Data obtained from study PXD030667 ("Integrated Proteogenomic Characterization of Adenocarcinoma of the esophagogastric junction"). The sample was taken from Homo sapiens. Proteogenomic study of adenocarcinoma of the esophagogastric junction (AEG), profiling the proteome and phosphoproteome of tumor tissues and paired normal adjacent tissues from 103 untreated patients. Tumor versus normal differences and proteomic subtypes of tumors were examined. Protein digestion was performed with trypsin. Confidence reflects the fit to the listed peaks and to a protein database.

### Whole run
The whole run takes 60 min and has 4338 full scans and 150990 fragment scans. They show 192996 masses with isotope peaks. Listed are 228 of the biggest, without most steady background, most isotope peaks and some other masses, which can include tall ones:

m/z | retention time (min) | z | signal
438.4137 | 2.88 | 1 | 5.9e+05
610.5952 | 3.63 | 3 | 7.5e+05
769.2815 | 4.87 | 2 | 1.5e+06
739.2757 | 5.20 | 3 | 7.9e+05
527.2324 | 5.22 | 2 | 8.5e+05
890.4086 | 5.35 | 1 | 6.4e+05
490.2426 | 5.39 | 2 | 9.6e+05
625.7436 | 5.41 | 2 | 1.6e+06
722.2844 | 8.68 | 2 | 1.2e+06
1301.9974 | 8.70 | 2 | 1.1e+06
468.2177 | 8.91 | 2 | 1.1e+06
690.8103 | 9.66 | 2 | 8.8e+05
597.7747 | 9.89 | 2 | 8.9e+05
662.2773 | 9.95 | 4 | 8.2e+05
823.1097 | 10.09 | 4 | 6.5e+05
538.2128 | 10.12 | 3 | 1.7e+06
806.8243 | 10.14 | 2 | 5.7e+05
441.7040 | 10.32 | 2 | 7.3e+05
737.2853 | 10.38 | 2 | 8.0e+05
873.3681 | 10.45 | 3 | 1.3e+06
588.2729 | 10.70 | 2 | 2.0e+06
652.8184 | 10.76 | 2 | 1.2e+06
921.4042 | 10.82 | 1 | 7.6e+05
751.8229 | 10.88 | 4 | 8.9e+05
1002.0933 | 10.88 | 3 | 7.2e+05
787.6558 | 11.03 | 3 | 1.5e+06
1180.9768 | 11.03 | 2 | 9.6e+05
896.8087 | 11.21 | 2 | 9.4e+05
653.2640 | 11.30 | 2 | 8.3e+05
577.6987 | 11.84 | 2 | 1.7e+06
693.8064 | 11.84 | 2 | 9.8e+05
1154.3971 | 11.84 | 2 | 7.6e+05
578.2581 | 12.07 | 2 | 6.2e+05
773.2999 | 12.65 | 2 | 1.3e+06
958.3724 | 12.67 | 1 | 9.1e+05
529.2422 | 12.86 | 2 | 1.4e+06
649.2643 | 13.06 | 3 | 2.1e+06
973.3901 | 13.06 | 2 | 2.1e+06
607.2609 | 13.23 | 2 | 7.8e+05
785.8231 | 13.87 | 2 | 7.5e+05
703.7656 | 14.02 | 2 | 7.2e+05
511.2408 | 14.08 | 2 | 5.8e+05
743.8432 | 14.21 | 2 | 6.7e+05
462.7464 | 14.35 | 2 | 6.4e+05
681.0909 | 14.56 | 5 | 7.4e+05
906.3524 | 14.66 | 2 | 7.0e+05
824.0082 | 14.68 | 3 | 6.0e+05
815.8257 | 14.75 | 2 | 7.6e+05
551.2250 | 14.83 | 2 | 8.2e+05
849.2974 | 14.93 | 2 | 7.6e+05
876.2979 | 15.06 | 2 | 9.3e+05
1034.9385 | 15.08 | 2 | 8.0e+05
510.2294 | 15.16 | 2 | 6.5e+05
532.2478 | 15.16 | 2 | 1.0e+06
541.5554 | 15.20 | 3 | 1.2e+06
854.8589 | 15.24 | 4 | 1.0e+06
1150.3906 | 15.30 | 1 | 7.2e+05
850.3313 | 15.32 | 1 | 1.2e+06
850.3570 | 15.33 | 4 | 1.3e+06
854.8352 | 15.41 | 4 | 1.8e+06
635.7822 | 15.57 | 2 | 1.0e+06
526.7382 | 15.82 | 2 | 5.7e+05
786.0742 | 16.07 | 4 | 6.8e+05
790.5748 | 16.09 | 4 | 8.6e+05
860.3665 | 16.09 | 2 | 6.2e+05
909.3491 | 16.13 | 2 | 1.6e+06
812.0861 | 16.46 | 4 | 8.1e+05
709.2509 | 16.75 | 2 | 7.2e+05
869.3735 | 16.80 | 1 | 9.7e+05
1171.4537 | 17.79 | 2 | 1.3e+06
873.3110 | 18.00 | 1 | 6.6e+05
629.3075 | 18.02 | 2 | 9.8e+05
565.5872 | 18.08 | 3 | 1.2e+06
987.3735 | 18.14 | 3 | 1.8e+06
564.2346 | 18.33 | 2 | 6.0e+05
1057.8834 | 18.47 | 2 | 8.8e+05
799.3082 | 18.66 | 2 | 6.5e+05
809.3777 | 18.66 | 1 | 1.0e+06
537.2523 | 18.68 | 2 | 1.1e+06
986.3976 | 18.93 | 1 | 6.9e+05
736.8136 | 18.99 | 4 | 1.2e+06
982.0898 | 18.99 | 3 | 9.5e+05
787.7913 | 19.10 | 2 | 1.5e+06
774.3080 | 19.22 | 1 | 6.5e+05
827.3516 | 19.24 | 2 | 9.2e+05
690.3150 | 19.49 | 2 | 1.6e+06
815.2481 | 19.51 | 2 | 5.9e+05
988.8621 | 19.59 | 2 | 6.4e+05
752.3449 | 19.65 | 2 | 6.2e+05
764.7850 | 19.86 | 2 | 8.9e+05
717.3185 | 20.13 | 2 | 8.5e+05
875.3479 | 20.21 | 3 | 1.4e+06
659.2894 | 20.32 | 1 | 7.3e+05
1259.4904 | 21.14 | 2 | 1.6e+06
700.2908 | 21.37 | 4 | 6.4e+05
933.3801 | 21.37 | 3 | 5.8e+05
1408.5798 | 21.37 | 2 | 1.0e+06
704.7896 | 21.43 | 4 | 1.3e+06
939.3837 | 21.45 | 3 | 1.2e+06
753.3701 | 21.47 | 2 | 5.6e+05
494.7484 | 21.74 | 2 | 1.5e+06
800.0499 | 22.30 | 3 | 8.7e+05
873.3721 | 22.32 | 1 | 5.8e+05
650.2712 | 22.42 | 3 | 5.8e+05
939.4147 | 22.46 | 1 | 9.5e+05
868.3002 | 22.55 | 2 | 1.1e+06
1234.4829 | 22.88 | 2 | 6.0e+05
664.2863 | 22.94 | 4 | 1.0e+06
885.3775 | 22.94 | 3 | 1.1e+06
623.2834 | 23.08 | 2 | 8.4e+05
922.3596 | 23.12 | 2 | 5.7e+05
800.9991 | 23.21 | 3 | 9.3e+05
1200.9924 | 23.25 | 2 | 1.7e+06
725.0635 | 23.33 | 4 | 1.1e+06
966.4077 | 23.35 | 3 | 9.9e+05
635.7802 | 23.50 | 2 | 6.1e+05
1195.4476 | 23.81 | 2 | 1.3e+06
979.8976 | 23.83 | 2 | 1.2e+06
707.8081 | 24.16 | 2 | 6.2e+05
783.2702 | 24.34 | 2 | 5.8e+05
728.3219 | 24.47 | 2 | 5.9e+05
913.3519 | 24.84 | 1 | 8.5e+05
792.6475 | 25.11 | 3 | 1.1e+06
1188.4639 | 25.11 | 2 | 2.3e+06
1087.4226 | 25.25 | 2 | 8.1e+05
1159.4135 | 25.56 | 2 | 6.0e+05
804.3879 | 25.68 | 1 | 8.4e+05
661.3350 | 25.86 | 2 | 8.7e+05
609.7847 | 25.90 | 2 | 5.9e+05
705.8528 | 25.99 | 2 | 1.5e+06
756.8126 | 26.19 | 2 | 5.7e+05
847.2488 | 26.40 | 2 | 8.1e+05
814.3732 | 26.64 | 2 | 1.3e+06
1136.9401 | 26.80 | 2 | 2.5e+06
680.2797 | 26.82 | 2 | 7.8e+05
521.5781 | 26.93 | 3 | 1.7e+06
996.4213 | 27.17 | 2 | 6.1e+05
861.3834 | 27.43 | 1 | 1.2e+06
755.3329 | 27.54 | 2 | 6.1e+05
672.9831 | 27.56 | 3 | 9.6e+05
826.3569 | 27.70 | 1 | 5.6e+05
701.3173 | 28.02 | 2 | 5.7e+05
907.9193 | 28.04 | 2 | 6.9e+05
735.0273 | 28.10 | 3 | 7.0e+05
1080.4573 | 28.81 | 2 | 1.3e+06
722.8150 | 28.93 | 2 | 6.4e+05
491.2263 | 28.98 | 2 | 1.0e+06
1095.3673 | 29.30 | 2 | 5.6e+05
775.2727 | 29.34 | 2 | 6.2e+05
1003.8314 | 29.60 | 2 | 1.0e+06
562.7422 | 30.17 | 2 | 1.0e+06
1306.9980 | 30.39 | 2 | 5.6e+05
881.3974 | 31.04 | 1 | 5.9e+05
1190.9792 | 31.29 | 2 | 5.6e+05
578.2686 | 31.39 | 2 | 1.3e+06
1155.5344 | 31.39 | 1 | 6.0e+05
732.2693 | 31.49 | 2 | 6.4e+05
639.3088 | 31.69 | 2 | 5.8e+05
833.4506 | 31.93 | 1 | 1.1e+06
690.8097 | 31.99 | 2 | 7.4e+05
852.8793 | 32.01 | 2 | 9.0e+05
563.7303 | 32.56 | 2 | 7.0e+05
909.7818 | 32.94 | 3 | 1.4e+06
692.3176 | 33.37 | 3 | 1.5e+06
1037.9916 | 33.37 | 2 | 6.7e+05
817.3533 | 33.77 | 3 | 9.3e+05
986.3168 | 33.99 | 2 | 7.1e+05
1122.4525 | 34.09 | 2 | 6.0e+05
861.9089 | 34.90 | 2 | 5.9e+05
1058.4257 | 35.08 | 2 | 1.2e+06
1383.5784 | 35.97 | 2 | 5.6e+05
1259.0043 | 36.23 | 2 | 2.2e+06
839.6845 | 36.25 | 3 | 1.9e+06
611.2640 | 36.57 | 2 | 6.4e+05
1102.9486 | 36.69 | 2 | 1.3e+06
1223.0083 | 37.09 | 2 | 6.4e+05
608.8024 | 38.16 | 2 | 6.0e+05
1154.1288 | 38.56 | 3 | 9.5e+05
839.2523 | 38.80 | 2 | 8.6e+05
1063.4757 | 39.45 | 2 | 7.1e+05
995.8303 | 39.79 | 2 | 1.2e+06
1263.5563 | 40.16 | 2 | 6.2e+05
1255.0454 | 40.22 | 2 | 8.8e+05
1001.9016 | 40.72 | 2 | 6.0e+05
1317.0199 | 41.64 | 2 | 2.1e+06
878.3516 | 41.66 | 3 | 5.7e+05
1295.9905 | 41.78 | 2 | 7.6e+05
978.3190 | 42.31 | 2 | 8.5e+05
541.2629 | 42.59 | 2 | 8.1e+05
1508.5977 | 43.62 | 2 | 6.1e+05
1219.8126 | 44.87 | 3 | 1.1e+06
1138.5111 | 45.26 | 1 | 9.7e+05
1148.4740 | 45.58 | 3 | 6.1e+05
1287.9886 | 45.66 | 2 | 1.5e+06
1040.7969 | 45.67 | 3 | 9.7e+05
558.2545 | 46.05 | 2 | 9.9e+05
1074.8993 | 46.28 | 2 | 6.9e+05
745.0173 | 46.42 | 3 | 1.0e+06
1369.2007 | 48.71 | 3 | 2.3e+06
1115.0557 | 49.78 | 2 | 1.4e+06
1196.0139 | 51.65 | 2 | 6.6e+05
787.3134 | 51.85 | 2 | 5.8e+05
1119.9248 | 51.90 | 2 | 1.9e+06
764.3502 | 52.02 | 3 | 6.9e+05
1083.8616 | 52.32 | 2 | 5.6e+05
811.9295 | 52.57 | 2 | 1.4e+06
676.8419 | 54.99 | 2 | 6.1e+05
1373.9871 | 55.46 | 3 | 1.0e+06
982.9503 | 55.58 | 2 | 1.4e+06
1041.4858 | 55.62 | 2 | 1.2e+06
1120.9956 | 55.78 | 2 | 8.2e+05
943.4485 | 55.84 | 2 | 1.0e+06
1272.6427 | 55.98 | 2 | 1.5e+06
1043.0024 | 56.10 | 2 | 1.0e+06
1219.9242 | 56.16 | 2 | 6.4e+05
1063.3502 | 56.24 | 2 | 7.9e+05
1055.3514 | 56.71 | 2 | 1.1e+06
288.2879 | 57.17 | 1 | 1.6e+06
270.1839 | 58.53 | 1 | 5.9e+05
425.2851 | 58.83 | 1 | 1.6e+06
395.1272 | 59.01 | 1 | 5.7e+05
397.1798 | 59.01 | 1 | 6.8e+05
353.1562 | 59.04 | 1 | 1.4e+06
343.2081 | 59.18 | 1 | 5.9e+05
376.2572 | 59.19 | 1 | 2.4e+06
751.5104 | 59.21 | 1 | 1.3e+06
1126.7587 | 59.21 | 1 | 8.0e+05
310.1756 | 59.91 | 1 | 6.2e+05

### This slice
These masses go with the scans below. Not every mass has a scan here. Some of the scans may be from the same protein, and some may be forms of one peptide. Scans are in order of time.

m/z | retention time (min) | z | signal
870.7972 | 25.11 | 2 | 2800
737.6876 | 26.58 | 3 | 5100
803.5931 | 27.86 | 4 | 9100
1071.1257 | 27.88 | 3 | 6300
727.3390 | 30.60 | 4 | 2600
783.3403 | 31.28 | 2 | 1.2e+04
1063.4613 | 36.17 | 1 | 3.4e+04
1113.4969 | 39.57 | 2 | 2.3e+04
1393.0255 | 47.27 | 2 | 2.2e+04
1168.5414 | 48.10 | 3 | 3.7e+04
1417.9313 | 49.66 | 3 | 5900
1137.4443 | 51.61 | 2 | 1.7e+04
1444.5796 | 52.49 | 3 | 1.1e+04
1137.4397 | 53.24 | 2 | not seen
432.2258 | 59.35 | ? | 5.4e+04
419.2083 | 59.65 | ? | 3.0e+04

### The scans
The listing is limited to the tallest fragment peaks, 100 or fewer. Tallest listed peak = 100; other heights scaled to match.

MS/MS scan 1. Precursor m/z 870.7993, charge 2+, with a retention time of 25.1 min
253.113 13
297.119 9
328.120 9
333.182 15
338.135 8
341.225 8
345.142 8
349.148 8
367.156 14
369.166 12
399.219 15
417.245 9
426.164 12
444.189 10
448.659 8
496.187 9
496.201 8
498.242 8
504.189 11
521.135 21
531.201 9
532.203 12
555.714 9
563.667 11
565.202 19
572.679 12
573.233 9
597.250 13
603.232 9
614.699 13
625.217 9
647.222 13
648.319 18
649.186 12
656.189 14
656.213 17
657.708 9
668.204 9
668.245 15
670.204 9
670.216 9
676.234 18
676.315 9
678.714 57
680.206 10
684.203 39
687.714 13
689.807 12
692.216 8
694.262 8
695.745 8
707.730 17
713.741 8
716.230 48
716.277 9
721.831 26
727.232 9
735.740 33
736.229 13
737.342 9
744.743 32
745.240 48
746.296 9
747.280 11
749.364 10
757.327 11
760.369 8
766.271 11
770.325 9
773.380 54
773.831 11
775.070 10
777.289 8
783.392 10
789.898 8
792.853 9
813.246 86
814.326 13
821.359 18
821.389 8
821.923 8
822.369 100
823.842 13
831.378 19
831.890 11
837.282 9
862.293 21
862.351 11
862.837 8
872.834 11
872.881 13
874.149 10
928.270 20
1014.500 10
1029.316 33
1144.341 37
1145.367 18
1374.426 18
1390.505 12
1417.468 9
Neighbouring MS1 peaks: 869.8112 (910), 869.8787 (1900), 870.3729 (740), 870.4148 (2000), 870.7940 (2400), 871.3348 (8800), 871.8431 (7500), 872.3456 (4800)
Possible sequences:
* HTSDY[+79.9663]EDTDTEGGAY, 90%
* HTS[+79.9663]DYEDTDTEGGAY, 5%
The doubt is over which residue is modified.
Source protein: Tight junction protein 1 (TJP1, Q07157)
Assignments (best match): 345.14 -> int(TEGG), 349.15 -> y4-H2O, 367.16 -> y4, 496.20 -> y5, 563.67 -> b9-H2O²⁺, 572.68 -> b9²⁺, 597.25 -> y6, 678.71 -> b11-H2O²⁺, 684.20 -> b5, 687.71 -> b11²⁺, 694.26 -> y7-H2O, 716.23 -> b12²⁺, 735.74 -> b13-H2O²⁺, 744.74 -> b13²⁺, 745.24 -> b13²⁺ 13C, 813.25 -> b6, 862.29 -> prec-NH3²⁺, 928.27 -> b7, 1029.32 -> b8, 1144.34 -> b9, 1374.43 -> b11

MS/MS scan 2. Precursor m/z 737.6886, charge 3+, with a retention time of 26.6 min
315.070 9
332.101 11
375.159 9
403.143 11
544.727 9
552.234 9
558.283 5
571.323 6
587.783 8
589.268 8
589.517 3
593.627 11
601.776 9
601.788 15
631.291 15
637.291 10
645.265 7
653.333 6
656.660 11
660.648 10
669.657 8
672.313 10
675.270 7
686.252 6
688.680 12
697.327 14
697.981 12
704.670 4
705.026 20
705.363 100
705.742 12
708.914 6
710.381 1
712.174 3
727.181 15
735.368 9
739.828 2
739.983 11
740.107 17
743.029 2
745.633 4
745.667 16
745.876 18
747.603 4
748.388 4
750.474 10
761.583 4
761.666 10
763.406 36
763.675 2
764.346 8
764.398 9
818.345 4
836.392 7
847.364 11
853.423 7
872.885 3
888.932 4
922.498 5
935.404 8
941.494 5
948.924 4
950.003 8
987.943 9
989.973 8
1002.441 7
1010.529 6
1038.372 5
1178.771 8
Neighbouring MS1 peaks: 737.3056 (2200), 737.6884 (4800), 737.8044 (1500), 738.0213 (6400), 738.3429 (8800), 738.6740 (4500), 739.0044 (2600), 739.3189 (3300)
Possible sequences:
* S[+79.9663]FENKPPAHIAASHLSEPAK, 60%
* something unlisted, 40%
Source protein: Tight junction protein 1 (TJP1, Q07157), if the peptide is right
Assignments: 315.07 -> b2, 544.73 -> b9²⁺, 672.31 -> b12²⁺, 686.25 -> b5, 705.03 -> prec-H3PO4³⁺, 735.37 -> b14-H3PO4²⁺, 763.41 -> y15²⁺, 764.40 -> y7-NH3, 853.42 -> b8-H3PO4, 948.92 -> b17²⁺, 1010.53 -> y10

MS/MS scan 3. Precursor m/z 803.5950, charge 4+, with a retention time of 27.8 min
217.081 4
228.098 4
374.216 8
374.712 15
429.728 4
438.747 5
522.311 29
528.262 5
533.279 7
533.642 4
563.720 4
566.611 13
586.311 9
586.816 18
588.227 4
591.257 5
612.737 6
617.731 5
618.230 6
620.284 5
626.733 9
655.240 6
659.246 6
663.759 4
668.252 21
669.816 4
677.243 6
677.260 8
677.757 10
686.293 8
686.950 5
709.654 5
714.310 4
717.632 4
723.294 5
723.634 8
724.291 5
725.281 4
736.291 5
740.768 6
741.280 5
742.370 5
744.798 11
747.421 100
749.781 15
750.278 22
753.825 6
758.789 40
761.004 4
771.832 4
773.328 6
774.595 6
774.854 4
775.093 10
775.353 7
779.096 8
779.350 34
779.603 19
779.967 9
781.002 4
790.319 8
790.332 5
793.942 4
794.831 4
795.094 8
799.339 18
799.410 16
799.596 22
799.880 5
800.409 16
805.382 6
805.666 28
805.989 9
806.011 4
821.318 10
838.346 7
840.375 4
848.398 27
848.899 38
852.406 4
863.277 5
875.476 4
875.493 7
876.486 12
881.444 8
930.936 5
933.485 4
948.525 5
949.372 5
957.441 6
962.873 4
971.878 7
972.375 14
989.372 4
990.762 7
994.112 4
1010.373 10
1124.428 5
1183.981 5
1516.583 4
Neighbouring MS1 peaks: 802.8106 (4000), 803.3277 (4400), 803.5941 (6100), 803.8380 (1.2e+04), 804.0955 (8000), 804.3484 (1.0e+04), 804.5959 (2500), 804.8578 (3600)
Possible sequences:
* EDSSGMHHENQTYPPYS[+79.9663]PQAQPQPIHR, 90%
Source protein: Tight junction protein 1 (TJP1, Q07157)
Assignments: 217.08 -> a2, 374.22 -> y6²⁺, 429.73 -> y7-NH3²⁺, 522.31 -> y4, 586.31 -> y10²⁺, 617.73 -> b11-H2O²⁺, 618.23 -> b11-NH3²⁺, 620.28 -> y15³⁺, 626.73 -> b11²⁺, 668.25 -> b12-H2O²⁺, 669.82 -> y11²⁺, 677.26 -> b12²⁺, 677.76 -> b12²⁺ 13C, 747.42 -> y6, 749.78 -> b13-H2O²⁺, 750.28 -> b13-NH3²⁺, 758.79 -> b13²⁺, 779.10 -> prec-H3PO4⁴⁺, 799.34 -> prec-NH3⁴⁺, 799.41 -> y14-H3PO4²⁺, 799.60 -> prec-NH3⁴⁺ 13C, 799.88 -> y13²⁺, 848.40 -> y14²⁺, 848.90 -> y14²⁺ 13C, 875.49 -> y7, 971.88 -> b17-H3PO4²⁺, 972.38 -> b17-H3PO4²⁺ 13C, 1010.37 -> b9, 1124.43 -> b10, 1183.98 -> b21-H3PO4²⁺, 1516.58 -> b13

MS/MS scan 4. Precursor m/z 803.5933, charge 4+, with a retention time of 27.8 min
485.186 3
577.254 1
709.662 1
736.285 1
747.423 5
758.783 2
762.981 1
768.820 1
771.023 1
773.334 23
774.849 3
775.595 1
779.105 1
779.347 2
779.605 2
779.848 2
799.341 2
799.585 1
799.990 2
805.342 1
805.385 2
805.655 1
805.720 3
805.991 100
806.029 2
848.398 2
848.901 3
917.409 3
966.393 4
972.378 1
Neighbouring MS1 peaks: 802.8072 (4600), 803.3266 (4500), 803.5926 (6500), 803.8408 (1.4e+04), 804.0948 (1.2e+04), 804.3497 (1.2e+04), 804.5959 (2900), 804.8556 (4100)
Possible sequences:
* EDSSGMHHENQTYPPYS[+79.9663]PQAQPQPIHR, 45%
* EDSSGMHHENQTYPPY[+79.9663]SPQAQPQPIHR, 10%
* something unlisted, 45%
The doubt is over which residue is modified.
Source protein: Tight junction protein 1 (TJP1, Q07157), if the peptide is right
Assignments (best match): 747.42 -> y6, 758.78 -> b13²⁺, 779.11 -> prec-H3PO4⁴⁺, 799.34 -> prec-NH3⁴⁺, 799.59 -> prec-NH3⁴⁺ 13C, 848.40 -> y14²⁺, 848.90 -> y14²⁺ 13C

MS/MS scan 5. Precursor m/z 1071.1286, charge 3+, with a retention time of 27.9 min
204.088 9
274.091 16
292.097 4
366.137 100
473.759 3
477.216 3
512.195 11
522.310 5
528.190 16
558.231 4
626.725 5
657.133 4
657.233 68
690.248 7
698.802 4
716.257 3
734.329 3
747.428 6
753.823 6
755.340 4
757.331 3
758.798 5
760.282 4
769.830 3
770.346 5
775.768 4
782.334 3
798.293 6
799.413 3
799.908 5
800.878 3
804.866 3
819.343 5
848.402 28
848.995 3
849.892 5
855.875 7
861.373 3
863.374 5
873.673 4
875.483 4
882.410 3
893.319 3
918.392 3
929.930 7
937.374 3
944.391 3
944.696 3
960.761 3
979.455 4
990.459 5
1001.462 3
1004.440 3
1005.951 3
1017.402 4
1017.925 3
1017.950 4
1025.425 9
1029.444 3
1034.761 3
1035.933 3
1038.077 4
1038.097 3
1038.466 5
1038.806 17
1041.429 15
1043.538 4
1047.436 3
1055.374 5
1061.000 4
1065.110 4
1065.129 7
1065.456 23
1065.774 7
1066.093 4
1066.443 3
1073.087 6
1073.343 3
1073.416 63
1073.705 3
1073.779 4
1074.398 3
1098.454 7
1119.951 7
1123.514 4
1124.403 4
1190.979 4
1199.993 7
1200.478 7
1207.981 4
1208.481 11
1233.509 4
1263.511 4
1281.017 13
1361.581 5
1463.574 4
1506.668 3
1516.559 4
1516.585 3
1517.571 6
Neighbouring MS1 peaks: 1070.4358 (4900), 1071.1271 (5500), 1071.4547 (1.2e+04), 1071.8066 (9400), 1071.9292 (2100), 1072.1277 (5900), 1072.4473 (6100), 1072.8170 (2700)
The same neutral mass as scan 3, at another charge and at about the same time. Shared peaks include scan 3's b10, b11²⁺, b13, b13²⁺, y4, y6, y7 and y14²⁺.
Possible sequences:
* EDSSGMHHENQTYPPYS[+79.9663]PQAQPQPIHR, 90%
Source protein: Tight junction protein 1 (TJP1, Q07157)
Assignments: 473.76 -> y8²⁺, 522.31 -> y4, 626.73 -> b11²⁺, 747.43 -> y6, 758.80 -> b13²⁺, 799.41 -> y14-H3PO4²⁺, 799.91 -> y14-H3PO4²⁺ 13C, 848.40 -> y14²⁺, 875.48 -> y7, 929.93 -> y15²⁺, 937.37 -> b16²⁺, 960.76 -> y24³⁺, 1038.47 -> prec-H3PO4³⁺, 1038.81 -> prec-H3PO4³⁺ 13C, 1065.13 -> prec-H2O³⁺, 1065.46 -> prec-NH3³⁺, 1119.95 -> b20-H3PO4²⁺, 1124.40 -> b10, 1516.59 -> b13

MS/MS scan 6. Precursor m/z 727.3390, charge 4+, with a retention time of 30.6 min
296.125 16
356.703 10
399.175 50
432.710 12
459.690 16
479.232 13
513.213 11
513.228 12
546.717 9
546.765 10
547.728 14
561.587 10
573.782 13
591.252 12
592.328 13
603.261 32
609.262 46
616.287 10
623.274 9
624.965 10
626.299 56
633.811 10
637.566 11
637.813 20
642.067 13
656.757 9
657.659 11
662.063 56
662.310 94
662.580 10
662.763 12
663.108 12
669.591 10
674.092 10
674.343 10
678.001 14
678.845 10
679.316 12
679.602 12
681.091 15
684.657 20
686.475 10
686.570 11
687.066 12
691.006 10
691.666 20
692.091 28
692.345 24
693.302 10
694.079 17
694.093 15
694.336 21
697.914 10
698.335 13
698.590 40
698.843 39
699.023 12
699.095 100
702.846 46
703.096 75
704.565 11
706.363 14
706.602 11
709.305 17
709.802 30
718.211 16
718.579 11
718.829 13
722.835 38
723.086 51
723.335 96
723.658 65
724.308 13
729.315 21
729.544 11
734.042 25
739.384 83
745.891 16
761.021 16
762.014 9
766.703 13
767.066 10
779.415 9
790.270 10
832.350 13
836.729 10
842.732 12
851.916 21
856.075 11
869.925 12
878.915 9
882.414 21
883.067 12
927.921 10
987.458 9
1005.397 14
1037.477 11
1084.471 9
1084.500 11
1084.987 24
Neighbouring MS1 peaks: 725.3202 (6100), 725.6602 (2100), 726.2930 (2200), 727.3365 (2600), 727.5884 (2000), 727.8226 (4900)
Possible sequences:
* FNHNLLPSETAHKPDLSSKT[+79.9663]PTS[+79.9663]PK, 85%
* FNHNLLPSETAHKPDLSS[+79.9663]KTPTS[+79.9663]PK, 5%
The doubt is over which residue is modified.
Source protein: Tight junction protein 1 (TJP1, Q07157)
Assignments (best match): 296.13 -> y5-H2O²⁺, 399.18 -> b3, 459.69 -> y7²⁺, 479.23 -> int(NHNL), 513.21 -> b4, 546.72 -> y9²⁺, 561.59 -> y14³⁺, 591.25 -> y5-H2O, 603.26 -> y10²⁺, 609.26 -> y5, 623.27 -> int(PSETAH), 626.30 -> b5, 662.06 -> y23⁴⁺, 662.31 -> y23⁴⁺ 13C, 702.85 -> prec-H3PO4⁴⁺, 703.10 -> prec-H3PO4⁴⁺ 13C, 706.36 -> b19³⁺, 709.31 -> y12²⁺, 722.84 -> prec-H2O⁴⁺, 723.09 -> prec-NH3⁴⁺, 723.34 -> y19³⁺, 739.38 -> b6, 761.02 -> y20³⁺, 766.70 -> b20³⁺, 790.27 -> y6, 836.73 -> y22³⁺, 882.41 -> y23³⁺, 927.92 -> y16²⁺, 1005.40 -> y8, 1084.50 -> y19²⁺

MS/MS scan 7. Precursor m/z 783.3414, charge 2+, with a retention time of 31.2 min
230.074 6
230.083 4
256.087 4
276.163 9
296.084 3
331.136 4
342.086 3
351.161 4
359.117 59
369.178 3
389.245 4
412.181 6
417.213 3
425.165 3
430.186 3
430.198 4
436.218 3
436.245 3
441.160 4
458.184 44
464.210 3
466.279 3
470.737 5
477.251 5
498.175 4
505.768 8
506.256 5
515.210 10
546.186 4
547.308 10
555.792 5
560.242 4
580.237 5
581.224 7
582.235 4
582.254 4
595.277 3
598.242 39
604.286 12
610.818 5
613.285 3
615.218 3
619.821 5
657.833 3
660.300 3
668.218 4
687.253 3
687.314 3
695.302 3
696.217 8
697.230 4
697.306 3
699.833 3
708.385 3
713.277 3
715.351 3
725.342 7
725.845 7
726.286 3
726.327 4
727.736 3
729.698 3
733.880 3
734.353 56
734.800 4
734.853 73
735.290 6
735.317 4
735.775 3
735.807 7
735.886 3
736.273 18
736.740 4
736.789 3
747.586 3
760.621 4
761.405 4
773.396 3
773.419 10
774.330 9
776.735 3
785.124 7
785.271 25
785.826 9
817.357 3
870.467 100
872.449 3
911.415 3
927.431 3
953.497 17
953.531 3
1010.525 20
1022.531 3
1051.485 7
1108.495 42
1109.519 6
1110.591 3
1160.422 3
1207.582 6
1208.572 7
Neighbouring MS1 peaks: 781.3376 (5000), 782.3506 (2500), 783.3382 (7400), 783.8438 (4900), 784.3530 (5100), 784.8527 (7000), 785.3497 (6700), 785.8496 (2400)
Possible sequences:
* NDEVGT[+79.9663]PPESAITR, 99%
Source protein: Tight junction protein 1 (TJP1, Q07157)
Assignments: 230.07 -> b2, 276.16 -> y2, 342.09 -> b3-NH3, 359.12 -> b3, 389.25 -> y3, 441.16 -> b4-NH3, 458.18 -> b4, 477.25 -> y9-H3PO4²⁺, 498.18 -> b5-NH3, 505.77 -> y10-H3PO4²⁺, 515.21 -> b5, 547.31 -> y5, 595.28 -> y11-H2O²⁺, 598.24 -> b6-H3PO4, 604.29 -> y11²⁺, 619.82 -> y12-H3PO4²⁺, 660.30 -> y12-NH3²⁺, 695.30 -> b7-H3PO4, 696.22 -> b6, 726.33 -> y13²⁺, 734.35 -> prec-H3PO4²⁺, 734.85 -> prec-H3PO4²⁺ 13C, 773.42 -> y7, 774.33 -> prec-H2O²⁺, 870.47 -> y8, 953.50 -> y9-H3PO4, 1010.53 -> y10-H3PO4, 1051.49 -> y9, 1108.50 -> y10, 1160.42 -> b11-NH3, 1207.58 -> y11

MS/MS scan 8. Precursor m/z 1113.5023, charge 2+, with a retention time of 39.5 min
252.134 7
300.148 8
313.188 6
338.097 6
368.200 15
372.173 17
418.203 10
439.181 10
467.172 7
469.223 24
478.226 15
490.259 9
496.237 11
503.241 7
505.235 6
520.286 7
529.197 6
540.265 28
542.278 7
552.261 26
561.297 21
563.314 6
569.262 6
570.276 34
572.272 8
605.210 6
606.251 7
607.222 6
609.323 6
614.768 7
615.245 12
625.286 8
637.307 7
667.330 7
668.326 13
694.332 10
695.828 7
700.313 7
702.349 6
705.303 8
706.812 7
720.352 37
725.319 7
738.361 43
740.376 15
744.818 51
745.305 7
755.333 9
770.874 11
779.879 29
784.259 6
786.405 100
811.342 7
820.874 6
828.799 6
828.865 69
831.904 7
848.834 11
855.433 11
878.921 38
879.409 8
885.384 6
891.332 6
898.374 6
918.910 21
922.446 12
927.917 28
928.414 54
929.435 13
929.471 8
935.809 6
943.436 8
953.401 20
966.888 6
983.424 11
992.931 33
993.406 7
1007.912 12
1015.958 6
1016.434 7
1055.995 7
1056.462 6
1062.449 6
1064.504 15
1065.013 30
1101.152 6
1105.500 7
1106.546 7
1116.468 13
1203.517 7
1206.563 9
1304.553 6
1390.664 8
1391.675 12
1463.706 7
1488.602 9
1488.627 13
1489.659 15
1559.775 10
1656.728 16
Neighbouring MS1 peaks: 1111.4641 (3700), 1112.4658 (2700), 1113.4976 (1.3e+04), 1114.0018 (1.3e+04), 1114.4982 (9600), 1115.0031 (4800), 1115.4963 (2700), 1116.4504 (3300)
Possible sequences:
* LEEPTPAPSTSYS[+79.9663]PQADSLR, 99%
Source protein: Tight junction protein 1 (TJP1, Q07157)
Assignments: 372.17 -> b3, 439.18 -> int(STSY), 469.22 -> b4, 490.26 -> y4, 542.28 -> a5, 552.26 -> b5-H2O, 561.30 -> y5, 570.28 -> b5, 667.33 -> b6, 695.83 -> y13-H3PO4²⁺, 720.35 -> b7-H2O, 738.36 -> b7, 744.82 -> y13²⁺, 779.88 -> y15-H3PO4²⁺, 786.41 -> y7, 828.87 -> y15²⁺, 855.43 -> y8-H3PO4, 878.92 -> y17-H3PO4²⁺, 918.91 -> y17-H2O²⁺, 922.45 -> b9, 927.92 -> y17²⁺, 928.41 -> y17²⁺ 13C, 943.44 -> y18-H3PO4²⁺, 953.40 -> y8, 983.42 -> y18-H2O²⁺, 1064.50 -> prec-H3PO4²⁺, 1065.01 -> prec-H3PO4²⁺ 13C, 1116.47 -> y9, 1203.52 -> y10, 1206.56 -> y11-H3PO4, 1304.55 -> y11, 1390.66 -> y13-H3PO4, 1391.68 -> y13-H3PO4 13C, 1488.63 -> y13, 1656.73 -> y15

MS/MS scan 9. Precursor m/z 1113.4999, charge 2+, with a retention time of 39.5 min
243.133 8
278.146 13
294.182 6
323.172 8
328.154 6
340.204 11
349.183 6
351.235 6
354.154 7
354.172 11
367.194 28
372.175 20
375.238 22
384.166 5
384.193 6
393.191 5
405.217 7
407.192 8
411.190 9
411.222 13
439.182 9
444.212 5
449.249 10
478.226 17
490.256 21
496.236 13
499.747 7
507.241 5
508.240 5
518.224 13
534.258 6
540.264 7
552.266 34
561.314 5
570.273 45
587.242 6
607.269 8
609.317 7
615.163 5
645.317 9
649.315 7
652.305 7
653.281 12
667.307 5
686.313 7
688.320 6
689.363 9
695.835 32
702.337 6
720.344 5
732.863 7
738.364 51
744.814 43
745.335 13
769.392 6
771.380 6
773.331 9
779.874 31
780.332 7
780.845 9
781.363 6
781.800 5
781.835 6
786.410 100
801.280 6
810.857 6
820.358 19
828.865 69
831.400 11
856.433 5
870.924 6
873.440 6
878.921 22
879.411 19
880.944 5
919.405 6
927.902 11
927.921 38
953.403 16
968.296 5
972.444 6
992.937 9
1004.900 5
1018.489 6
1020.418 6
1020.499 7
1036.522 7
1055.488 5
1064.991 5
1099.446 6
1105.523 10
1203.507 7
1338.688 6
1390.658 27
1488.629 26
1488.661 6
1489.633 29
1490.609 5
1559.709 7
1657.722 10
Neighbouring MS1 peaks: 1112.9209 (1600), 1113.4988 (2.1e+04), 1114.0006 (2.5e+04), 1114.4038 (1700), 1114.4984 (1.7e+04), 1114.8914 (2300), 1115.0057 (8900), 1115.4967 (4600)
The same precursor as scan 8 and at about the same time. Shared peaks include that scan's y4, y7, y8, y10, y13, y13²⁺, y15²⁺ and y17²⁺.
Possible sequences:
* LEEPTPAPSTSYS[+79.9663]PQADSLR, 95%
Source protein: Tight junction protein 1 (TJP1, Q07157)
Assignments: 243.13 -> b2, 354.17 -> b3-H2O, 367.19 -> int(PTPA), 372.18 -> b3, 375.24 -> y3, 439.18 -> int(STSY), 490.26 -> y4, 552.27 -> b5-H2O, 570.27 -> b5, 649.32 -> b6-H2O, 689.36 -> y6, 695.84 -> y13-H3PO4²⁺, 720.34 -> b7-H2O, 738.36 -> b7, 744.81 -> y13²⁺, 769.39 -> y7-NH3, 779.87 -> y15-H3PO4²⁺, 780.33 -> y14²⁺, 786.41 -> y7, 820.36 -> y15-NH3²⁺, 828.87 -> y15²⁺, 878.92 -> y17-H3PO4²⁺, 919.41 -> y17-NH3²⁺, 927.92 -> y17²⁺, 953.40 -> y8, 1018.49 -> y9-H3PO4, 1099.45 -> y9-NH3, 1105.52 -> y10-H3PO4, 1203.51 -> y10, 1390.66 -> y13-H3PO4, 1488.63 -> y13, 1489.63 -> y13 13C

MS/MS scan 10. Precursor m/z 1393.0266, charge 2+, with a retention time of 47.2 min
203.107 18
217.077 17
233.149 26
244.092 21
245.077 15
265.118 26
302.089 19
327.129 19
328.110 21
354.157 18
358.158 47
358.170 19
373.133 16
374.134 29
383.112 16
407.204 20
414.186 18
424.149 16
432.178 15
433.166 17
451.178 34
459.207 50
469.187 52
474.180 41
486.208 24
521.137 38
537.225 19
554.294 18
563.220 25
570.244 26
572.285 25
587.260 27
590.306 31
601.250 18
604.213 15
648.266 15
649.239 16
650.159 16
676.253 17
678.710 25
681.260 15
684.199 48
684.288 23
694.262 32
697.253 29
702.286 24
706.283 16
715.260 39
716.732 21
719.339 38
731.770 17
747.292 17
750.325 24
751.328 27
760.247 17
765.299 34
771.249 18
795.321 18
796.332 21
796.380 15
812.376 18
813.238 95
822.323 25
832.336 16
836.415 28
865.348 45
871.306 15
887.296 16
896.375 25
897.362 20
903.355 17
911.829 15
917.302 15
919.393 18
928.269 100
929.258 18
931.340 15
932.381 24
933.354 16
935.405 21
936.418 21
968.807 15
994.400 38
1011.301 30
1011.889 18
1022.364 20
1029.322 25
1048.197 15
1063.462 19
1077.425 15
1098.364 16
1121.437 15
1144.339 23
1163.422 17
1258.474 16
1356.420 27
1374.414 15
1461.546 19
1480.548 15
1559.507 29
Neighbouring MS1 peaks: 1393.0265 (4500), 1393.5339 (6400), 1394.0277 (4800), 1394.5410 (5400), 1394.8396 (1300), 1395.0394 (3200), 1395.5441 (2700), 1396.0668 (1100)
Compared with scan 1, the neutral mass is about 1044.45 Da heavier. Shared peaks include scan 1's b5, b6, b7, b8, b9 and b11.
Possible sequences:
* HTS[+79.9663]DYEDTDTEGGAYTDQELDETL, 65%
* HT[+79.9663]SDYEDTDTEGGAYTDQELDETL, 35%
The doubt is over which residue is modified.
Source protein: Tight junction protein 1 (TJP1, Q07157)
Assignments (best match): 233.15 -> y2, 244.09 -> int(EGG), 358.16 -> int(ELD), 373.13 -> int(DQE), 451.18 -> int(AYTD), 459.21 -> y4-H2O, 474.18 -> int(TDQE), 521.14 -> b4, 572.29 -> y5-H2O, 590.31 -> y5, 684.20 -> b5, 715.26 -> b6-H3PO4, 719.34 -> y6, 771.25 -> b14-H2O²⁺, 813.24 -> b6, 928.27 -> b7, 931.34 -> b8-H3PO4, 1011.30 -> b8-H2O, 1029.32 -> b8, 1063.46 -> y9, 1098.36 -> b19²⁺, 1144.34 -> b9, 1163.42 -> b21-H3PO4²⁺, 1356.42 -> b11-H2O, 1374.41 -> b11, 1461.55 -> b14-H3PO4, 1559.51 -> b14

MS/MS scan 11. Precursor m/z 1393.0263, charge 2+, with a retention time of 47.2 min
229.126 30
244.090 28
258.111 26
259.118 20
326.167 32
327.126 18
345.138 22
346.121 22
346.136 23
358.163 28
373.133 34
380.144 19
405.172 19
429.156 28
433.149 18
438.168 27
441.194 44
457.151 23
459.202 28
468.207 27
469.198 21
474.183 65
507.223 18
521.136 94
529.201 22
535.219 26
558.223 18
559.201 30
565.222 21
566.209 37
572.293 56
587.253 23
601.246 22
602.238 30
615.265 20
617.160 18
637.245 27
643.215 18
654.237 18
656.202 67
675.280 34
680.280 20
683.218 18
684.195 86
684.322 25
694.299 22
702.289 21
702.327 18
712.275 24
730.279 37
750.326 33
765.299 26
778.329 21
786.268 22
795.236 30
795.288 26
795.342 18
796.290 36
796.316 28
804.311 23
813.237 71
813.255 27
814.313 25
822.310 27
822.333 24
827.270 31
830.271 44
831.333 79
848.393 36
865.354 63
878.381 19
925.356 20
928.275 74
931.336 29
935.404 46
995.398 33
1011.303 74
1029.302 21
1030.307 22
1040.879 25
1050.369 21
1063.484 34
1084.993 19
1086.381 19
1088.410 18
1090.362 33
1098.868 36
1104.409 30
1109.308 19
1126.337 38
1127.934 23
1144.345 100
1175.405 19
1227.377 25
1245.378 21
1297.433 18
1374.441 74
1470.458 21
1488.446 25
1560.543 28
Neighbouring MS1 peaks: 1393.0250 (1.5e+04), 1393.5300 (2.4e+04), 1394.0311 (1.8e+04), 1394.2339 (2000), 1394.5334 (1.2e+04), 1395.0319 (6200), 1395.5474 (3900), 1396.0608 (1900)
Possible sequences:
* HTS[+79.9663]DYEDTDTEGGAYTDQELDETL, 45%
* HT[+79.9663]SDYEDTDTEGGAYTDQELDETL, 25%
* HTSDY[+79.9663]EDTDTEGGAYTDQELDETL, 15%
The doubt is over which residue is modified.
Source protein: Tight junction protein 1 (TJP1, Q07157)
Assignments (best match): 244.09 -> int(EGG), 327.13 -> int(TDQ-H2O), 345.14 -> int(TDQ), 346.12 -> int(EDT), 373.13 -> int(DQE), 380.14 -> int(YTD), 459.20 -> y4-H2O, 474.18 -> int(TDQE), 521.14 -> b4, 572.29 -> y5-H2O, 656.20 -> a5, 684.20 -> b5, 795.24 -> b6-H2O, 813.24 -> b6, 928.28 -> b7, 931.34 -> b8-H3PO4, 1011.30 -> b8-H2O, 1029.30 -> b8, 1030.31 -> b8 13C, 1063.48 -> y9, 1126.34 -> b9-H2O, 1144.35 -> b9, 1227.38 -> b10-H2O, 1245.38 -> b10, 1374.44 -> b11, 1470.46 -> b13-H2O, 1488.45 -> b13

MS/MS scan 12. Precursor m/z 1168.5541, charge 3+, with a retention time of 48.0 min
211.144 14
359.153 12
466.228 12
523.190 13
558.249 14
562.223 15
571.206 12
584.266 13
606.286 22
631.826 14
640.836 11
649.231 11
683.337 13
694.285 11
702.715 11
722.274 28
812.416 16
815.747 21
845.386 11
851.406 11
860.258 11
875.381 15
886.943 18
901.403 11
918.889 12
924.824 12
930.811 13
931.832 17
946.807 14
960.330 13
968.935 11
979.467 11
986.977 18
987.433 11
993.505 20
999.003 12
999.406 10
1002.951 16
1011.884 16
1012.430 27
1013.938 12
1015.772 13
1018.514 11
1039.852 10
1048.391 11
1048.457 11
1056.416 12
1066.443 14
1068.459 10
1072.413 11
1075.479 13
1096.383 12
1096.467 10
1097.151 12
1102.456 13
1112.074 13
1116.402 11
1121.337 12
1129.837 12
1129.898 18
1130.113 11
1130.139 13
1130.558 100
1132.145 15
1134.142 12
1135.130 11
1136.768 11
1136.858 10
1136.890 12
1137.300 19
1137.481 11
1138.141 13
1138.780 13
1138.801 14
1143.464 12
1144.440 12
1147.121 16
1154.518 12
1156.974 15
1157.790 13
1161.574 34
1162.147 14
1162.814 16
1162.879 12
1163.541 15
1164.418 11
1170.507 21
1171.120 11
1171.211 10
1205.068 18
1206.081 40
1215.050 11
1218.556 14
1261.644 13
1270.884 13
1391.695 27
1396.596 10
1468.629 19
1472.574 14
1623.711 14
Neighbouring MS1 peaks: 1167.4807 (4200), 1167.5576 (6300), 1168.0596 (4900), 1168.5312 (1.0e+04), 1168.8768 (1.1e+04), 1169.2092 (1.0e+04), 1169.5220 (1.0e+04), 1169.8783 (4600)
Possible sequences:
* AEASS[+79.9663]PVPYLSPETNPASSTSAVNHNVNLTNVR, 50%
* AEAS[+79.9663]SPVPYLSPETNPASSTSAVNHNVNLTNVR, 5%
* something unlisted, 45%
The doubt is over which residue is modified.
Source protein: Tight junction protein 1 (TJP1, Q07157), if the peptide is right
Assignments (best match): 359.15 -> b4, 631.83 -> y11-NH3²⁺, 694.29 -> a7, 722.27 -> b7, 1161.57 -> y22²⁺, 1162.88 -> prec-NH3³⁺, 1205.07 -> y23²⁺, 1261.64 -> y24²⁺, 1391.70 -> y26²⁺, 1623.71 -> b15

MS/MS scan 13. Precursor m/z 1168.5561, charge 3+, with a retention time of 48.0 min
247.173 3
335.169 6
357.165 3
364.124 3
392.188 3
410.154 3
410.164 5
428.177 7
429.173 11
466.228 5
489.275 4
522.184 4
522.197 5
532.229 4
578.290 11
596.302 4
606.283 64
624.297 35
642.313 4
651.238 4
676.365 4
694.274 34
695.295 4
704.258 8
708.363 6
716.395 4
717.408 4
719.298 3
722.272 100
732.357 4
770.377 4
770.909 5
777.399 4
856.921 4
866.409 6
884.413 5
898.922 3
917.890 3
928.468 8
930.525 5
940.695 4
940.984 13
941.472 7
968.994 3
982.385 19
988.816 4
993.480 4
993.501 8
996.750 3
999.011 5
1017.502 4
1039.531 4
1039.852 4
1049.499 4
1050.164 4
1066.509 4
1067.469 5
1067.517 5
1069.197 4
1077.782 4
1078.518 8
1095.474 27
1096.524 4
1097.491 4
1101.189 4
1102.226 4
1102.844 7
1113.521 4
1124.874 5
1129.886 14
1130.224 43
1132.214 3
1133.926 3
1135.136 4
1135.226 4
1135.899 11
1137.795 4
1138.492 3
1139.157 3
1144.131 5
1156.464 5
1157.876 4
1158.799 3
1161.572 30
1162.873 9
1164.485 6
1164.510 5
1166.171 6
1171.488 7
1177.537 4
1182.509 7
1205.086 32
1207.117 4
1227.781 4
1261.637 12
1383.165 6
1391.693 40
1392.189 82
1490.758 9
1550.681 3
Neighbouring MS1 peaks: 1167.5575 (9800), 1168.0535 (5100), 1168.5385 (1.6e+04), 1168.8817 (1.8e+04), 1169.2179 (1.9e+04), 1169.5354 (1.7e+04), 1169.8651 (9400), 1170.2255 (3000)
Possible sequences:
* AEASS[+79.9663]PVPYLSPETNPASSTSAVNHNVNLTNVR, 65%
* AEAS[+79.9663]SPVPYLSPETNPASSTSAVNHNVNLTNVR, 25%
The doubt is over which residue is modified.
Source protein: Tight junction protein 1 (TJP1, Q07157)
Assignments (best match): 364.12 -> int(S[+79.9663]PV), 428.18 -> b5-H3PO4, 489.28 -> y4, 624.30 -> b7-H3PO4, 694.27 -> a7, 704.26 -> b7-H2O, 716.40 -> y6, 722.27 -> b7, 856.92 -> y16²⁺, 884.41 -> b9-H3PO4, 940.98 -> y18²⁺, 982.39 -> b9, 1039.53 -> y20-H2O²⁺, 1095.47 -> b10, 1135.90 -> prec-H3PO4³⁺, 1161.57 -> y22²⁺, 1162.87 -> prec-NH3³⁺, 1164.49 -> b11-H2O, 1182.51 -> b11, 1205.09 -> y23²⁺, 1261.64 -> y24²⁺, 1383.17 -> y26-NH3²⁺, 1391.69 -> y26²⁺, 1392.19 -> y26²⁺ 13C

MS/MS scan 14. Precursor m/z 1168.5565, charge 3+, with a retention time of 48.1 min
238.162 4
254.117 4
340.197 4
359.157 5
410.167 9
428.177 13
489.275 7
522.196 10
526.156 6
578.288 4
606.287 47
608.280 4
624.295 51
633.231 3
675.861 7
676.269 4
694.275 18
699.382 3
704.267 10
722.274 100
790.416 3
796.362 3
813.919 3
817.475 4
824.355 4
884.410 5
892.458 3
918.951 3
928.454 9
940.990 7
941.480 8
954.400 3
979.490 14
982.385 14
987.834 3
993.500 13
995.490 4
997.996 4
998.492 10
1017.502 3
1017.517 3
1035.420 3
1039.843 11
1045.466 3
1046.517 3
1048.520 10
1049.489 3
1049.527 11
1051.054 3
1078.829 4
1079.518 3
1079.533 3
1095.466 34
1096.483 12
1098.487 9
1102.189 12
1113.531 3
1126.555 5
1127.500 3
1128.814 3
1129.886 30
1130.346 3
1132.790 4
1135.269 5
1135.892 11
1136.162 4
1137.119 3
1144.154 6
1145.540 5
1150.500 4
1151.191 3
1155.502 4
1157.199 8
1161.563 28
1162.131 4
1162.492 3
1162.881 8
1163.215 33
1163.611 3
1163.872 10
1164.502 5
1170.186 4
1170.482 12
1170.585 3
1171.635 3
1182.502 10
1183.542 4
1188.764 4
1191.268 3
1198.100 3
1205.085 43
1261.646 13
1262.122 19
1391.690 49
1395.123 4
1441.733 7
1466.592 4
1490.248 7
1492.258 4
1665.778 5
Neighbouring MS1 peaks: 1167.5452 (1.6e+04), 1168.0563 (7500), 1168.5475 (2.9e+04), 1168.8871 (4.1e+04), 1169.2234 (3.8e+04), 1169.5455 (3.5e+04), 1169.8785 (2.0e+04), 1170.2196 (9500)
Possible sequences:
* AEASS[+79.9663]PVPYLSPETNPASSTSAVNHNVNLTNVR, 85%
* AEAS[+79.9663]SPVPYLSPETNPASSTSAVNHNVNLTNVR, 5%
The doubt is over which residue is modified.
Source protein: Tight junction protein 1 (TJP1, Q07157)
Assignments (best match): 254.12 -> b3-H2O, 359.16 -> b4, 428.18 -> b5-H3PO4, 489.28 -> y4, 526.16 -> b5, 624.30 -> b7-H3PO4, 675.86 -> y12²⁺, 694.28 -> a7, 699.38 -> y6-NH3, 704.27 -> b7-H2O, 722.27 -> b7, 884.41 -> b9-H3PO4, 892.46 -> y17²⁺, 940.99 -> y18²⁺, 982.39 -> b9, 998.00 -> y19²⁺, 1048.52 -> y20²⁺, 1095.47 -> b10, 1135.89 -> prec-H3PO4³⁺, 1161.56 -> y22²⁺, 1162.88 -> prec-NH3³⁺, 1163.22 -> prec-NH3³⁺ 13C, 1163.61 -> y10-NH3, 1164.50 -> b11-H2O, 1182.50 -> b11, 1205.09 -> y23²⁺, 1261.65 -> y24²⁺, 1391.69 -> y26²⁺

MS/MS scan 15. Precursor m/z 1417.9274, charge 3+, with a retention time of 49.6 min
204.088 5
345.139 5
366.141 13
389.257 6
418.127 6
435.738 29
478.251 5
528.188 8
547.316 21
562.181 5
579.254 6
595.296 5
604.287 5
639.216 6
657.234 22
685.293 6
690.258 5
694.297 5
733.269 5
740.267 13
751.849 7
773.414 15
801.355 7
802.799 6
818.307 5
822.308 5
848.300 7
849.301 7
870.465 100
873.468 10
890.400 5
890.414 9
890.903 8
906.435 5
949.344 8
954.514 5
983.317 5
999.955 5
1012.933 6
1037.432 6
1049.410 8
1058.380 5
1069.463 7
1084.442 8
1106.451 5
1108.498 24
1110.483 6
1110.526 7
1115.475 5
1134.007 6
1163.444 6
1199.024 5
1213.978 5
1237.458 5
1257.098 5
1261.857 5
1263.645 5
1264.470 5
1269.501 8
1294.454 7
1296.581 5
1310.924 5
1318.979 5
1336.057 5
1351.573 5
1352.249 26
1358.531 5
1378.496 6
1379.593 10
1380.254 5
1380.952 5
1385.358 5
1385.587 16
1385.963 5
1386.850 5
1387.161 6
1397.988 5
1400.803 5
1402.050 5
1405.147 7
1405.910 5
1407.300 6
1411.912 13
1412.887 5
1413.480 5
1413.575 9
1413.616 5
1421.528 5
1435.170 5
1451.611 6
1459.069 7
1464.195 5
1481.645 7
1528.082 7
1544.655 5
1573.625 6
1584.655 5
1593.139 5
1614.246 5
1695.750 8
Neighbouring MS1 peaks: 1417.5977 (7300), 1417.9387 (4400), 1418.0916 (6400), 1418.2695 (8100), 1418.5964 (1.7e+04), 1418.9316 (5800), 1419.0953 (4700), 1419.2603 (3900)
Against scan 7, this peptide measures about 2686.09 Da heavier. Recurring here: that scan's y5, y7, y8, y10 and y11²⁺.
Possible sequences:
* HTSDYEDTDTEGGAYTDQELDETLNDEVGT[+79.9663]PPESAITR, 85%
* something unlisted, 15%
Source protein: Tight junction protein 1 (TJP1, Q07157)
Assignments: 345.14 -> int(TDQ), 389.26 -> y3, 435.74 -> y8²⁺, 547.32 -> y5, 595.30 -> y11-H2O²⁺, 604.29 -> y11²⁺, 733.27 -> b6, 740.27 -> b14²⁺, 773.41 -> y7, 848.30 -> b7, 849.30 -> b7 13C, 870.47 -> y8, 890.41 -> y16²⁺, 949.34 -> b8, 1049.41 -> b19-H2O²⁺, 1058.38 -> b19²⁺, 1108.50 -> y10, 1163.44 -> b21-H2O²⁺, 1294.45 -> b11, 1296.58 -> y23-H2O²⁺, 1411.91 -> prec-H2O³⁺, 1413.62 -> y25-H2O²⁺, 1451.61 -> y13

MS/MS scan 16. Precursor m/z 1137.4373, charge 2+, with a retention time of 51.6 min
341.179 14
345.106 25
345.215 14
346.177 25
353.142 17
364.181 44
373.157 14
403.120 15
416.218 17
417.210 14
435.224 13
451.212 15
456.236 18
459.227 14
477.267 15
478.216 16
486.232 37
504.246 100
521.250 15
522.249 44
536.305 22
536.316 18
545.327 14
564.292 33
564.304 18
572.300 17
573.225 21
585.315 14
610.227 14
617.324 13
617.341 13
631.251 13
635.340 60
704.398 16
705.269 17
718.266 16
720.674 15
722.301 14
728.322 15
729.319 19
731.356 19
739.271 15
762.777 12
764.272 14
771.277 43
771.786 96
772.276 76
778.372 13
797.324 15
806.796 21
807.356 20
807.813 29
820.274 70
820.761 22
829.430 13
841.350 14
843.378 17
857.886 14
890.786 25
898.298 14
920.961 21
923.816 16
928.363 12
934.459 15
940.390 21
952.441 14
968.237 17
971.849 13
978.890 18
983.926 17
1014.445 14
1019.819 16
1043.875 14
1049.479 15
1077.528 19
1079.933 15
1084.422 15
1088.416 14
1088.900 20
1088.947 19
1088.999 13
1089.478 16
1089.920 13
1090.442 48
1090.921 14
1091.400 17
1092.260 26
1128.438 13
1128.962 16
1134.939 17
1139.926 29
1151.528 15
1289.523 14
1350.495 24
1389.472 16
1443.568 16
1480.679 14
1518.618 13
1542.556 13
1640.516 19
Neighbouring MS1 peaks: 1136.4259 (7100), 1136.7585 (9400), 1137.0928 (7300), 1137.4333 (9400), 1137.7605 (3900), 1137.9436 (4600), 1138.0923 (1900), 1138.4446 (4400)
Possible sequences:
* LSYLSAPGSEYS[+79.9663]MYS[+79.9663]TDSR, 30%
* LSYLSAPGS[+79.9663]EYS[+79.9663]MYSTDSR, 30%
* LSYLSAPGSEYS[+79.9663]MYSTDS[+79.9663]R, 10%
* LSYLSAPGS[+79.9663]EYSMYS[+79.9663]TDSR, 5%
* something unlisted, 25%
The doubt is over which residue is modified.
Source protein: Tight junction protein 1 (TJP1, Q07157), if the peptide is right
Assignments (best match): 346.18 -> b3-H2O, 364.18 -> b3, 477.27 -> b4, 478.22 -> y4, 536.31 -> a5, 564.30 -> b5, 617.32 -> b6-H2O, 635.34 -> b6, 771.28 -> y13-H3PO4²⁺, 806.80 -> y14-H3PO4²⁺, 820.27 -> y13²⁺, 841.35 -> y7-H3PO4, 890.79 -> y15-NH3²⁺, 1128.44 -> prec-H2O²⁺

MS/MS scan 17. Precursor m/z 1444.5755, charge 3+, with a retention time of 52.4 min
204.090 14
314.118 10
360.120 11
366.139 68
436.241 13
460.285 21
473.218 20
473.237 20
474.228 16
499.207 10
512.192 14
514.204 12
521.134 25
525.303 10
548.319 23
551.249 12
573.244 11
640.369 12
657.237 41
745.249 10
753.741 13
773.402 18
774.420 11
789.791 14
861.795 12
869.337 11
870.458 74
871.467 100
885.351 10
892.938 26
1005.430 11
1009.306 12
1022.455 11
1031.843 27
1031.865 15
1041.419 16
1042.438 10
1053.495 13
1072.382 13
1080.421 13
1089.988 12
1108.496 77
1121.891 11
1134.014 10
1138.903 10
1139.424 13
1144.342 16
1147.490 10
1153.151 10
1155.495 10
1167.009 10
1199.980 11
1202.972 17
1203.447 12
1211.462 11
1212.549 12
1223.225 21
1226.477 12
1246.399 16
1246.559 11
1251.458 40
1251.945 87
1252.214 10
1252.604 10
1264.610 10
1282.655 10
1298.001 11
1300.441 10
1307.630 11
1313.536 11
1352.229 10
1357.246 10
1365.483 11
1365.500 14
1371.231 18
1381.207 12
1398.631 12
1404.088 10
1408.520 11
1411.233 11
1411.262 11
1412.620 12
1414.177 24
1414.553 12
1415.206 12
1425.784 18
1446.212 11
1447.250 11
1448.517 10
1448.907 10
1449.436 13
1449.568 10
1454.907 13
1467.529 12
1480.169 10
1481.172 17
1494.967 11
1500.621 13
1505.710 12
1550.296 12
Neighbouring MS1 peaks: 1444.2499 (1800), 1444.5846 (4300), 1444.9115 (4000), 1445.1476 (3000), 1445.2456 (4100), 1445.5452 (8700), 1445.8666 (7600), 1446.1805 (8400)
Possible sequences:
* HTS[+79.9663]DYEDTDTEGGAYTDQELDETLNDEVGT[+79.9663]PPESAITR, 30%
* HT[+79.9663]SDYEDTDTEGGAYTDQELDETLNDEVGT[+79.9663]PPESAITR, 25%
* something unlisted, 45%
The doubt is over which residue is modified.
Source protein: Tight junction protein 1 (TJP1, Q07157), if the peptide is right
Assignments (best match): 460.29 -> y4, 521.13 -> b4, 773.40 -> y7, 861.80 -> b15²⁺, 870.46 -> y8, 1108.50 -> y10, 1144.34 -> b9, 1203.45 -> b21-H2O²⁺, 1449.57 -> b26-H3PO4²⁺

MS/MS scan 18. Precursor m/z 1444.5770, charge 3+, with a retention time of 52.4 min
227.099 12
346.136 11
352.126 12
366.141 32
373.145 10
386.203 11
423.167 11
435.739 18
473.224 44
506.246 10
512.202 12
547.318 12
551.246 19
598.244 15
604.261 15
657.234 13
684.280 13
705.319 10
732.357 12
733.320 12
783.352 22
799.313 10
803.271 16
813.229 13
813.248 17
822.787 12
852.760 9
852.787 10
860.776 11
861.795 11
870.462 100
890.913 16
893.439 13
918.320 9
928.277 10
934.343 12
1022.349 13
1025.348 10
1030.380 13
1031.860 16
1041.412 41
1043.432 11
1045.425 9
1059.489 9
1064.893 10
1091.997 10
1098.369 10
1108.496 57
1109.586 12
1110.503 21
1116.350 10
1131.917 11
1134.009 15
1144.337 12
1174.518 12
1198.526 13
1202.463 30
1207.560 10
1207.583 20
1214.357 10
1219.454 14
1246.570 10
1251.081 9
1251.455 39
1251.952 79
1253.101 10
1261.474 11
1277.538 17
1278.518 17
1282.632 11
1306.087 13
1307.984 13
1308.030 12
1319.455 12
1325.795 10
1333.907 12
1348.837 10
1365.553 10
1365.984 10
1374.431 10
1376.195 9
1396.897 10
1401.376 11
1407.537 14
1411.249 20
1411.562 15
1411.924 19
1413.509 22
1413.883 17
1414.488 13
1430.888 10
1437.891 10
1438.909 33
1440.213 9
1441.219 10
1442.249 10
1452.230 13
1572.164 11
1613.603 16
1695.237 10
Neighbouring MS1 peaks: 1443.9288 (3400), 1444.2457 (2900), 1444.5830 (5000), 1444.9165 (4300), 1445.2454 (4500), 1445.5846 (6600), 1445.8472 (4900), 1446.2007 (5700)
Compared with scan 15, the neutral mass is about 79.95 Da heavier. Shared peaks include that scan's y5, y8, y8²⁺ and y10. Shifted by that mass, divided by the ion's charge: that scan's b11 to 1374.43, b19²⁺ to 1098.37.
Possible sequences:
* HTSDY[+79.9663]EDTDTEGGAYTDQELDETLNDEVGT[+79.9663]PPESAITR, 75%
* HTS[+79.9663]DYEDTDTEGGAYTDQELDETLNDEVGT[+79.9663]PPESAITR, 10%
* HT[+79.9663]SDYEDTDTEGGAYTDQELDETLNDEVGT[+79.9663]PPESAITR, 5%
The doubt is over which residue is modified.
Source protein: Tight junction protein 1 (TJP1, Q07157)
Assignments (best match): 423.17 -> b4-H2O, 435.74 -> y8²⁺, 547.32 -> y5, 783.35 -> y14²⁺, 813.25 -> b6, 852.79 -> b15-H2O²⁺, 861.80 -> b15²⁺, 870.46 -> y8, 928.28 -> b7, 1025.35 -> b18-NH3²⁺, 1098.37 -> b19²⁺, 1108.50 -> y10, 1109.59 -> y11-H3PO4, 1116.35 -> a9, 1144.34 -> b9, 1207.58 -> y11, 1374.43 -> b11, 1411.92 -> prec-H3PO4³⁺, 1438.91 -> prec-NH3³⁺

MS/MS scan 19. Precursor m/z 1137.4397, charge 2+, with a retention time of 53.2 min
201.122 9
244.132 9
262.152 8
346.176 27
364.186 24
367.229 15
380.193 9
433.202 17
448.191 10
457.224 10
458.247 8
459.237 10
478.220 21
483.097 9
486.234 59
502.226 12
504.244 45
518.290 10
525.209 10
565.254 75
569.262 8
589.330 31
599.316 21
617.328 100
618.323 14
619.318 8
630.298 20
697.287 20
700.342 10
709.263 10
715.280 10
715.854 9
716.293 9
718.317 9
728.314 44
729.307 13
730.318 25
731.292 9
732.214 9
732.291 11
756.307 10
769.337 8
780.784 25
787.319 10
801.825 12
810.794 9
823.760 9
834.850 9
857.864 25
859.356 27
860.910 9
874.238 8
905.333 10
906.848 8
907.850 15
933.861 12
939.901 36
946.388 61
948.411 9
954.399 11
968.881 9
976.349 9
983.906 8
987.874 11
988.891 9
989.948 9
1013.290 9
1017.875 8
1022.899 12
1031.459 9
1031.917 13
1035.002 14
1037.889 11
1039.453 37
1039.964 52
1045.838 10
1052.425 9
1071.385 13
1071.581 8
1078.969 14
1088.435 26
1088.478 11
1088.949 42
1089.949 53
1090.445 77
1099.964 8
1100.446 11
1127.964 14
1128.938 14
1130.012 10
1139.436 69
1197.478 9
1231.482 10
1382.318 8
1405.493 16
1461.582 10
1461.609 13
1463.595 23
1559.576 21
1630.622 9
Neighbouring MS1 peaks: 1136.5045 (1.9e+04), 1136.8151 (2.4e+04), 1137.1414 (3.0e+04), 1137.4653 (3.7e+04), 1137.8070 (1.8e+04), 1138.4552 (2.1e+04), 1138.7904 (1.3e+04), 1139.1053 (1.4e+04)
Possible sequences:
* LSYLS[+79.9663]APGS[+79.9663]EYSMYSTDSR, 95%
Source protein: Tight junction protein 1 (TJP1, Q07157)
Assignments: 201.12 -> b2, 262.15 -> y2, 346.18 -> b3-H2O, 364.19 -> b3, 478.22 -> y4, 565.25 -> y5, 617.33 -> b6-H3PO4, 697.29 -> b6-H2O, 728.31 -> y6, 731.29 -> y13-H3PO4²⁺, 859.36 -> y7, 906.85 -> y16-H3PO4²⁺, 946.39 -> y8, 1031.92 -> y18-H3PO4²⁺, 1088.44 -> prec-H3PO4²⁺, 1128.94 -> prec-NH3²⁺, 1405.49 -> y11, 1461.58 -> y13-H3PO4, 1559.58 -> y13, 1630.62 -> y14

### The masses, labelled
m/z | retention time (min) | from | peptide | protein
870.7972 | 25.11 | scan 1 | HTSDY[+79.9663]EDTDTEGGAY (site uncertain) | TJP1
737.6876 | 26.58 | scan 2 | S[+79.9663]FENKPPAHIAASHLSEPAK (uncertain) | TJP1, if the peptide is right
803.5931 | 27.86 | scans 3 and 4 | EDSSGMHHENQTYPPYS[+79.9663]PQAQPQPIHR | TJP1
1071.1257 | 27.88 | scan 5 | EDSSGMHHENQTYPPYS[+79.9663]PQAQPQPIHR | TJP1
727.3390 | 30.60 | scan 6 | FNHNLLPSETAHKPDLSSKT[+79.9663]PTS[+79.9663]PK (site uncertain) | TJP1
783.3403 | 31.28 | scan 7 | NDEVGT[+79.9663]PPESAITR | TJP1
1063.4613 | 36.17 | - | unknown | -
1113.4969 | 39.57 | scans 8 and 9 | LEEPTPAPSTSYS[+79.9663]PQADSLR | TJP1
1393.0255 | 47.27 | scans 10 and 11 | HTS[+79.9663]DYEDTDTEGGAYTDQELDETL (site uncertain) | TJP1
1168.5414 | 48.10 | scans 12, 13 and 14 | AEASS[+79.9663]PVPYLSPETNPASSTSAVNHNVNLTNVR (site uncertain) | TJP1
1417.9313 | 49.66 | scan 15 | HTSDYEDTDTEGGAYTDQELDETLNDEVGT[+79.9663]PPESAITR | TJP1
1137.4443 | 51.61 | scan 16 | LSYLSAPGSEYS[+79.9663]MYS[+79.9663]TDSR (only a guess) | TJP1, if the peptide is right
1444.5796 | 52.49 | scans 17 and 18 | HTSDY[+79.9663]EDTDTEGGAYTDQELDETLNDEVGT[+79.9663]PPESAITR (site uncertain) | TJP1
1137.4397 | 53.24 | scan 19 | LSYLS[+79.9663]APGS[+79.9663]EYSMYSTDSR | TJP1
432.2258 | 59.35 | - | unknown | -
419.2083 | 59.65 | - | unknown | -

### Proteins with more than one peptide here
- Scans 1, 3, 5, 6, 7, 8, 9, 10, 11, 13, 14, 15, 18 and 19: 9 peptides of Tight junction protein 1 (TJP1, Q07157). These scans cover residues 820-876, 883-909, 923-975 and 1548-1572 of its 1748 residues. Scans 2, 4, 12, 16 and 17 may belong here too.